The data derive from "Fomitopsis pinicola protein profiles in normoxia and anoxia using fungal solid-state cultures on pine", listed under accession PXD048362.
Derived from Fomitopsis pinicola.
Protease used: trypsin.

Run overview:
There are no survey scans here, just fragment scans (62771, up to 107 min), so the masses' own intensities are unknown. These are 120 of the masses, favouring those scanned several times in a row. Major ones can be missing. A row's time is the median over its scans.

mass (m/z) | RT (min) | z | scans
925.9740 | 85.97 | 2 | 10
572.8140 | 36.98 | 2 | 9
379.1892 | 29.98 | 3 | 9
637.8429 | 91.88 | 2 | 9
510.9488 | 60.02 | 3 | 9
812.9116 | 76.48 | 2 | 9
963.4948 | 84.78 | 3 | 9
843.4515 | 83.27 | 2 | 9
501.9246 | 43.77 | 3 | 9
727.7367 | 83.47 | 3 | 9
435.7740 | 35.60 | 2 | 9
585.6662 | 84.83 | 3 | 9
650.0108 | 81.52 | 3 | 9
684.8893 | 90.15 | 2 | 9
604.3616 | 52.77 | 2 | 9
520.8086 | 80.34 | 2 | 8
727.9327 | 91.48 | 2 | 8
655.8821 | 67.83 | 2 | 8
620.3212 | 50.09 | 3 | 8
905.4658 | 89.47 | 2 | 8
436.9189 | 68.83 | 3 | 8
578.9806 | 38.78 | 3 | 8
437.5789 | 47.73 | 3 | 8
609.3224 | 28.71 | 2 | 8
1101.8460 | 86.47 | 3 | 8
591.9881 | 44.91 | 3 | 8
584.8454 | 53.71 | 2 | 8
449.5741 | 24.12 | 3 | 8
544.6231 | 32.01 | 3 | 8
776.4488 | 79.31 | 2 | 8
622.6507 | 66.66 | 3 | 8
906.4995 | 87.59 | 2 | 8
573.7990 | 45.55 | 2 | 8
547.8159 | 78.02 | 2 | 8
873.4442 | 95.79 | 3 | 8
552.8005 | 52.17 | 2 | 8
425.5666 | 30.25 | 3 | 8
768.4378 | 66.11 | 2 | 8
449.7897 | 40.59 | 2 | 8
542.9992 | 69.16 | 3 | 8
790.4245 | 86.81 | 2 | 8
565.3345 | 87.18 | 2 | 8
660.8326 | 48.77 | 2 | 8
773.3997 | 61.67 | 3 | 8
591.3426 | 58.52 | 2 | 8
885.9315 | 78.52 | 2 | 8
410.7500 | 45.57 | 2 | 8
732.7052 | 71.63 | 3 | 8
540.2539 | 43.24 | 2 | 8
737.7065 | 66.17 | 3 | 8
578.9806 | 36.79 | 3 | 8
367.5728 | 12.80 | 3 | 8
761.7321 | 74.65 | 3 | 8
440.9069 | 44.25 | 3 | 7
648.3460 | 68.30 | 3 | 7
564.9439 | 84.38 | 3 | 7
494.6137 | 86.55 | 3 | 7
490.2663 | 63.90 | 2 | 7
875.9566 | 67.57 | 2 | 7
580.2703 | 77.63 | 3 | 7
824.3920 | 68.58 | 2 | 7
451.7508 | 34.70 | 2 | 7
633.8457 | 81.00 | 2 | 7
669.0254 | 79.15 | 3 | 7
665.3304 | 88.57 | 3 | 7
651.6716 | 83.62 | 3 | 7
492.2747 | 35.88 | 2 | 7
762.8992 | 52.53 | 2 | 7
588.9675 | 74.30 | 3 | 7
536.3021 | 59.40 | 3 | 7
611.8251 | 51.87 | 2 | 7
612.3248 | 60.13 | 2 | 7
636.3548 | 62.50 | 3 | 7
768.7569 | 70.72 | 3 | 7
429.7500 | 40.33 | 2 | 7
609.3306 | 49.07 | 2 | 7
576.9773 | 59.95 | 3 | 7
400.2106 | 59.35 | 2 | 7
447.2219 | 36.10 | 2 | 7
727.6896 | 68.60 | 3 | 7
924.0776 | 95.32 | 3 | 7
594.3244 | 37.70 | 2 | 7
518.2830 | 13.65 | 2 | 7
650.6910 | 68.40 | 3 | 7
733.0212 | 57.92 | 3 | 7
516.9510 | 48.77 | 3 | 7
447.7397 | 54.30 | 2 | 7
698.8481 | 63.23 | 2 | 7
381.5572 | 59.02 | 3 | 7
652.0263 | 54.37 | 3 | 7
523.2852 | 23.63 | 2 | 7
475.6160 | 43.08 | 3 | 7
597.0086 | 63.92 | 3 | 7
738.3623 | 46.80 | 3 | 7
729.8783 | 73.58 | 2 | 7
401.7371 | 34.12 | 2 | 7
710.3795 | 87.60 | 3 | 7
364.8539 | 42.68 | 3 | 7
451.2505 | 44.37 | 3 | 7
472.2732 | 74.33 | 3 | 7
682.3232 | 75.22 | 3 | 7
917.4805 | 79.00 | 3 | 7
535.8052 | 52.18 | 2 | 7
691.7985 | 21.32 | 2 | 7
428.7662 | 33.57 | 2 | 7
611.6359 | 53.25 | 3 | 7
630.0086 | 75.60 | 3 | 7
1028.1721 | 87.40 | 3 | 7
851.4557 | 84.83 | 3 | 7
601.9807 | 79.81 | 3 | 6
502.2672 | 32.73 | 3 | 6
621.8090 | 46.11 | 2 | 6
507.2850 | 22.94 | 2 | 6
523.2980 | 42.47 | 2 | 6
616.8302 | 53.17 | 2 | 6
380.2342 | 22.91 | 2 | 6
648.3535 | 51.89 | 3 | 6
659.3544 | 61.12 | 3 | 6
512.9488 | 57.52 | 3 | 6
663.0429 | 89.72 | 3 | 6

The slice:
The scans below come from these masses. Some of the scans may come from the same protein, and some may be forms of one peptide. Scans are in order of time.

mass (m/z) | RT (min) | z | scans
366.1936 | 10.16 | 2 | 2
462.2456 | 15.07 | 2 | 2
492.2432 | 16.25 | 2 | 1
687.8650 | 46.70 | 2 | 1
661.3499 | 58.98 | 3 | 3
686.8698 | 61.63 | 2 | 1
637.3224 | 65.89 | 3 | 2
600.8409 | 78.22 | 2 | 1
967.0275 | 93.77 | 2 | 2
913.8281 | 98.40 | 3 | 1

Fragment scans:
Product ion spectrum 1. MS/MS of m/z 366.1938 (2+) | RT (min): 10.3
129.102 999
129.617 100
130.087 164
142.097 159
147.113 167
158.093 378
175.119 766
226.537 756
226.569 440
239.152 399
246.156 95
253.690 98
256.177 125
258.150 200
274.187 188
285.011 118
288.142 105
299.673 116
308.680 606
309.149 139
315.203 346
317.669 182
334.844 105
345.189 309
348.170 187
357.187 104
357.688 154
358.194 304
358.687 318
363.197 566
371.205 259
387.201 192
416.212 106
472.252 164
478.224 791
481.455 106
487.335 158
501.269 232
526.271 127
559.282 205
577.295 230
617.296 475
Annotated peaks: none made
Best hit: not identified

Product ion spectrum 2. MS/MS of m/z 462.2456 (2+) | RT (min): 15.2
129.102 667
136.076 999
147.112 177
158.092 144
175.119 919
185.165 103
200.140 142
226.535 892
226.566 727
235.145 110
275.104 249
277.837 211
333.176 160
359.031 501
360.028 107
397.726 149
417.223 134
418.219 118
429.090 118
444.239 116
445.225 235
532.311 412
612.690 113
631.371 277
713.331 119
Annotated peaks: none made
Best hit: unknown

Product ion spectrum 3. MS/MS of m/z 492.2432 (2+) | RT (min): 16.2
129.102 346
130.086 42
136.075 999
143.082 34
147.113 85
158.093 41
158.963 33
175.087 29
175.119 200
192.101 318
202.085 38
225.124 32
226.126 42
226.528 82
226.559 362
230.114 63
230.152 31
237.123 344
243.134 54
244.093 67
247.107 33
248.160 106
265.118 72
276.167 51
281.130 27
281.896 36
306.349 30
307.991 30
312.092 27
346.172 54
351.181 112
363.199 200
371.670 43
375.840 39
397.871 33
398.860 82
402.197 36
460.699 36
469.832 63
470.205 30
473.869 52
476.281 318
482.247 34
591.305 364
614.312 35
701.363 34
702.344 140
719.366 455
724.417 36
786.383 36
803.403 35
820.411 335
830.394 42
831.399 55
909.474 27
Annotated peaks: 175.12 y1+ +R, 276.17 y2+ +T, 363.20 y3+ +S, 476.28 y4+ +I, 591.31 y5+ +D, 719.37 y6+ +Q, 820.41 y7+ +T, 265.12 b2+ +YT, 158.09 y1-NH3+, 346.17 y3-NH3+, 701.36 y6-H2O+, 702.34 y6-NH3+, 351.18 y6-H2O++, 402.20 y7-NH3++, 247.11 b2-H2O+, 237.12 a2+, 230.11 internal TQ, 244.09 internal QD, 136.08 imm. Y
Best hit: YTQDISTR (99%)
From: Cystathionine gamma-synthase (FOMPIDRAFT_1117792, S8FNA6, Fomitopsis schrenkii)

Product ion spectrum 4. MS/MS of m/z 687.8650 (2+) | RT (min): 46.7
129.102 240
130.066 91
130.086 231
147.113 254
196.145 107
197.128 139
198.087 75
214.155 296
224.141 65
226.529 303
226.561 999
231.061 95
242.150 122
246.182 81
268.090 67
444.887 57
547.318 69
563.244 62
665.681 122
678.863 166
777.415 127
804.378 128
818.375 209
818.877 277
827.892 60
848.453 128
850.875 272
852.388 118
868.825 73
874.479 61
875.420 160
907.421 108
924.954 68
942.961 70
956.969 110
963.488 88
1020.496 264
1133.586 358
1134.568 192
Annotated peaks: 547.32 y5+, 777.42 y7+ +TE, 848.45 y8+ +A, 963.49 y9+ +D, 1020.50 y10+ +G, 1133.59 y11+ +L, 242.15 b2+ +QI, 224.14 b2-H2O+, 214.16 a2+, 678.86 parent-H2O++
Best hit: QILGDATETGLTR (99%)
From: Cation-transporting P-type ATPase N-terminal domain-containing protein (FOMPIDRAFT_41618, S8E4T6, Fomitopsis schrenkii)

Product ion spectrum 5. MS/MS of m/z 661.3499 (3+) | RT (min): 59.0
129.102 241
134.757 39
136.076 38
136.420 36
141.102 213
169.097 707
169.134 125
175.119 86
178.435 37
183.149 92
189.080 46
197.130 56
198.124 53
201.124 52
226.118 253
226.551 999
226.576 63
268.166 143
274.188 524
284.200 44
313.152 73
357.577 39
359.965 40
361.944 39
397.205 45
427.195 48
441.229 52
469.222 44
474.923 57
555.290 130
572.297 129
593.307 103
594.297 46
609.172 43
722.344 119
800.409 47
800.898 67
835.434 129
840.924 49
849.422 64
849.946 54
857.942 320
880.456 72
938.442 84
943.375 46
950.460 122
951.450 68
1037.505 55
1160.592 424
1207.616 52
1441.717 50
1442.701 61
Annotated peaks: 175.12 y1+ +R, 274.19 y2+ +V, 593.31 y5+ +GFD, 722.34 y6+ +E, 835.43 y7+ +L, 950.46 y8+ +D, 1160.59 y10+ +PI, 857.94 y15++, 572.30 y15+++, 169.10 b2+ +AP, 268.17 b3+ +V, 800.41 y14-H2O++, 800.90 y14-NH3++, 849.42 y15-NH3++, 141.10 a2+, 169.13 internal PV-CO, 197.13 internal PV, 198.12 internal PQ-CO, 226.12 internal PQ, 313.15 internal PQS, 427.20 internal PQSN, 555.29 internal PQSNK
Best hit: APVPQSNKPIDLEGFDVR (99%)
From: Cystathionine gamma-synthase (FOMPIDRAFT_1117792, S8FNA6, Fomitopsis schrenkii)

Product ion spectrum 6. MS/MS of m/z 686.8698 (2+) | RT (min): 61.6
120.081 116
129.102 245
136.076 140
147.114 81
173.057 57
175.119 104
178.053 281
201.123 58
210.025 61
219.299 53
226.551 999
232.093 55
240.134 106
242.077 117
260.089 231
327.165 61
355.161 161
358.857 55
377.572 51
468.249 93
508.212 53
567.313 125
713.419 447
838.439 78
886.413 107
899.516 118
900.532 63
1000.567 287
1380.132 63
Annotated peaks: 147.11 y1+ +K, 713.42 y7+, 899.52 y9+ +SV, 1000.57 y10+ +T, 173.06 b2+ +DG, 260.09 b3+ +S, 129.10 y1-H2O+, 242.08 b3-H2O+, 355.16 b4-H2O+, 232.09 a3+, 240.13 internal PAA, 468.25 internal PAADL, 567.31 internal PAADLV
Best hit: DGSITSVPAADLVK (90%)
From: Cation-transporting P-type ATPase N-terminal domain-containing protein (FOMPIDRAFT_41618, S8E4T6, Fomitopsis schrenkii)

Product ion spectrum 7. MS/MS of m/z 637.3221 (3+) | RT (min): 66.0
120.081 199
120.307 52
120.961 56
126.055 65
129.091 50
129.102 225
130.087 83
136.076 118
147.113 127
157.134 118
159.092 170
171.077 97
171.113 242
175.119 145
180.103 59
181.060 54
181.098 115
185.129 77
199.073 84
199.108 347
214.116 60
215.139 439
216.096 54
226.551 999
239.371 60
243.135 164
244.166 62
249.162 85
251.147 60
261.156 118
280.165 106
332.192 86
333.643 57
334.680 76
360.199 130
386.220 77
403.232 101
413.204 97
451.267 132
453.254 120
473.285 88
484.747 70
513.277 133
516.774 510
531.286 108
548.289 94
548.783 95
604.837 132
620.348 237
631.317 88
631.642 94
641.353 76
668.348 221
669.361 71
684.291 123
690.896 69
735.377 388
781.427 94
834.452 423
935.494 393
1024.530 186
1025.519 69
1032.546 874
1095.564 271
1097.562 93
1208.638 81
Annotated peaks: 147.11 y1+ +K, 261.16 y3+ +GG, 332.19 y4+ +A, 403.23 y5+ +A, 531.29 y6+ +Q, 668.35 y7+ +H, 334.68 y7++, 781.43 y8+ +L, 1024.53 y10+ +GW, 1095.56 y11+ +A, 548.29 y11++, 1208.64 y12+ +L, 604.84 y12++, 216.10 b2+ +QS, 129.10 y1-H2O+, 130.09 y1-NH3+, 199.07 b2-NH3+, 684.29 b7-H2O+, 631.32 parent-H2O+++, 631.64 parent-NH3+++, 159.09 imm. W
Best hit: QSENATALAGWLHQAAGGK (99%)
From: Cystathionine gamma-synthase (FOMPIDRAFT_1117792, S8FNA6, Fomitopsis schrenkii)
Looks chimeric with: IEPTVDFLANR, charge 2, m/z 637.84; its peaks: 175.12 y1+, 243.14 b2+, 360.20 y3+, 473.29 y4+, 620.35 y5+, 735.38 y6+, 935.49 y8+, 1032.55 y9+

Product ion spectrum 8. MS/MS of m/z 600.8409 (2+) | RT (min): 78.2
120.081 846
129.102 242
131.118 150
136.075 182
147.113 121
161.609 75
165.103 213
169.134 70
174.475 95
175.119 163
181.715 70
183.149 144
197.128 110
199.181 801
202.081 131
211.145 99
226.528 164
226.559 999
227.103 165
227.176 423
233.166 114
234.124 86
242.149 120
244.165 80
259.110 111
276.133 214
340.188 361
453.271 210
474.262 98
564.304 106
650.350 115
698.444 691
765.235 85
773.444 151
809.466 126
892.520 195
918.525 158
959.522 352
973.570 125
Annotated peaks: 175.12 y1+ +R, 474.26 y4+ +GLE, 773.44 y7+ +SLV, 959.52 y8+ +W, 242.15 b2+ +LQ
Best hit: LQWSLVGLER (80%)
From: Uncharacterized protein (FOMPIDRAFT_1120727, S8E9G6, Fomitopsis schrenkii), if the peptide is right

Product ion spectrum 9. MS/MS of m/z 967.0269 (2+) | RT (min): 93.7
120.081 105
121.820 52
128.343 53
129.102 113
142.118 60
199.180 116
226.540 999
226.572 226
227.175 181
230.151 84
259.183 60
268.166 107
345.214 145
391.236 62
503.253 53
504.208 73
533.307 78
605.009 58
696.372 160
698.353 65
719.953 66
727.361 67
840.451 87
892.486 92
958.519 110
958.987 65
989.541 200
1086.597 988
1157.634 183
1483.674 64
Annotated peaks: 391.24 y3+ +PFK, 892.49 y7+, 989.54 y8+ +P, 1086.60 y9+ +P, 1157.63 y10+ +A, 227.18 b2+ +IL, 129.10 y1-H2O+, 199.18 a2+, 958.52 parent-NH3++, 533.31 internal PPPLQ, 696.37 internal PPPLQY, 120.08 imm. F
Best hit: ILVDSTFAPPPLQYPFK (90%)
From: Cystathionine gamma-synthase (FOMPIDRAFT_1117792, S8FNA6, Fomitopsis schrenkii)

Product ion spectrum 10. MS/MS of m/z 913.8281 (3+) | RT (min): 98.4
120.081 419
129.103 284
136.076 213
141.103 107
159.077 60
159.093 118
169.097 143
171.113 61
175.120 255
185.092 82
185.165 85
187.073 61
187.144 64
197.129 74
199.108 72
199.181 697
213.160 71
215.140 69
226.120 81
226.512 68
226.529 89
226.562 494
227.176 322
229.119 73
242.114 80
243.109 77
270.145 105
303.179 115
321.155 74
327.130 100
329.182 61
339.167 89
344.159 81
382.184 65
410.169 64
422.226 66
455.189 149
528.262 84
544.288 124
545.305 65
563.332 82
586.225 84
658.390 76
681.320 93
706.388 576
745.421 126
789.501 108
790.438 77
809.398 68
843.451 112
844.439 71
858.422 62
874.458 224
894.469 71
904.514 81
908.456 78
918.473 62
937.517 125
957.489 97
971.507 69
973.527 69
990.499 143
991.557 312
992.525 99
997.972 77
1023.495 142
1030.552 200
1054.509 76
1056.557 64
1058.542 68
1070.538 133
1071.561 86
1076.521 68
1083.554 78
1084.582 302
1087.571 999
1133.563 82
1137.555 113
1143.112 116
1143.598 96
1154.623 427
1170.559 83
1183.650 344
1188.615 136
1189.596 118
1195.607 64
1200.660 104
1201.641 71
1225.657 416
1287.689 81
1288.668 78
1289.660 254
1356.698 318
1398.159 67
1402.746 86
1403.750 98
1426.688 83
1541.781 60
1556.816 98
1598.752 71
Annotated peaks: 175.12 y1+ +R, 303.18 y2+ +Q, 545.31 y4+ +IE, 658.39 y5+ +L, 745.42 y6+ +S, 874.46 y7+ +E, 973.53 y8+ +V, 1030.55 y9+ +G, 1087.57 y10+ +G, 544.29 y10++, 1200.66 y11+ +L, 1287.69 y12+ +S, 1556.82 y15+ +PAT, 227.18 b2+ +LL, 790.44 b7+, 937.52 b8+ +F, 1084.58 b9+ +F, 1183.65 b10+ +V, 1154.62 b22++, 1070.54 y10-NH3+, 199.18 a2+, 270.15 internal PAT, 120.08 imm. F
Best hit: LLPHSLEFFVPATSLGGVESLIEQR (99%)
From: Cystathionine gamma-synthase (FOMPIDRAFT_1117792, S8FNA6, Fomitopsis schrenkii)

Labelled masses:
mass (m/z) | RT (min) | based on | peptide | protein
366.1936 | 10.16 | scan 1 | not assigned | -
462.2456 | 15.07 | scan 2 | not assigned | -
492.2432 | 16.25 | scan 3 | YTQDISTR | Cystathionine gamma-synthase (S8FNA6)
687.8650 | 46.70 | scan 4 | QILGDATETGLTR | Cation-transporting P-type ATPase N-terminal domain-containing protein (S8E4T6)
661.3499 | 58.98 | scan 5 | APVPQSNKPIDLEGFDVR | Cystathionine gamma-synthase (S8FNA6)
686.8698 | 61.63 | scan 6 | DGSITSVPAADLVK | Cation-transporting P-type ATPase N-terminal domain-containing protein (S8E4T6)
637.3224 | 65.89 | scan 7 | QSENATALAGWLHQAAGGK | Cystathionine gamma-synthase (S8FNA6)
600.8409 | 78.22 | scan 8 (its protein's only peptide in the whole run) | LQWSLVGLER (uncertain) | Uncharacterized protein (S8E9G6), if the peptide is right (rests on one peptide)
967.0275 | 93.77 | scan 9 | ILVDSTFAPPPLQYPFK | Cystathionine gamma-synthase (S8FNA6)
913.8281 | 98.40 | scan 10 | LLPHSLEFFVPATSLGGVESLIEQR | Cystathionine gamma-synthase (S8FNA6)

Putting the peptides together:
- Scans 3, 5, 7, 9 and 10: 5 peptides of Cystathionine gamma-synthase (FOMPIDRAFT_1117792, S8FNA6, Fomitopsis schrenkii). These scans cover residues 39-56, 66-73, 176-192, 261-279 and 331-355 of its 397 residues.
- Scans 4 and 6: 2 peptides of Cation-transporting P-type ATPase N-terminal domain-containing protein (FOMPIDRAFT_41618, S8E4T6, Fomitopsis schrenkii). These scans cover residues 174-187 and 450-462 of its 1094 residues.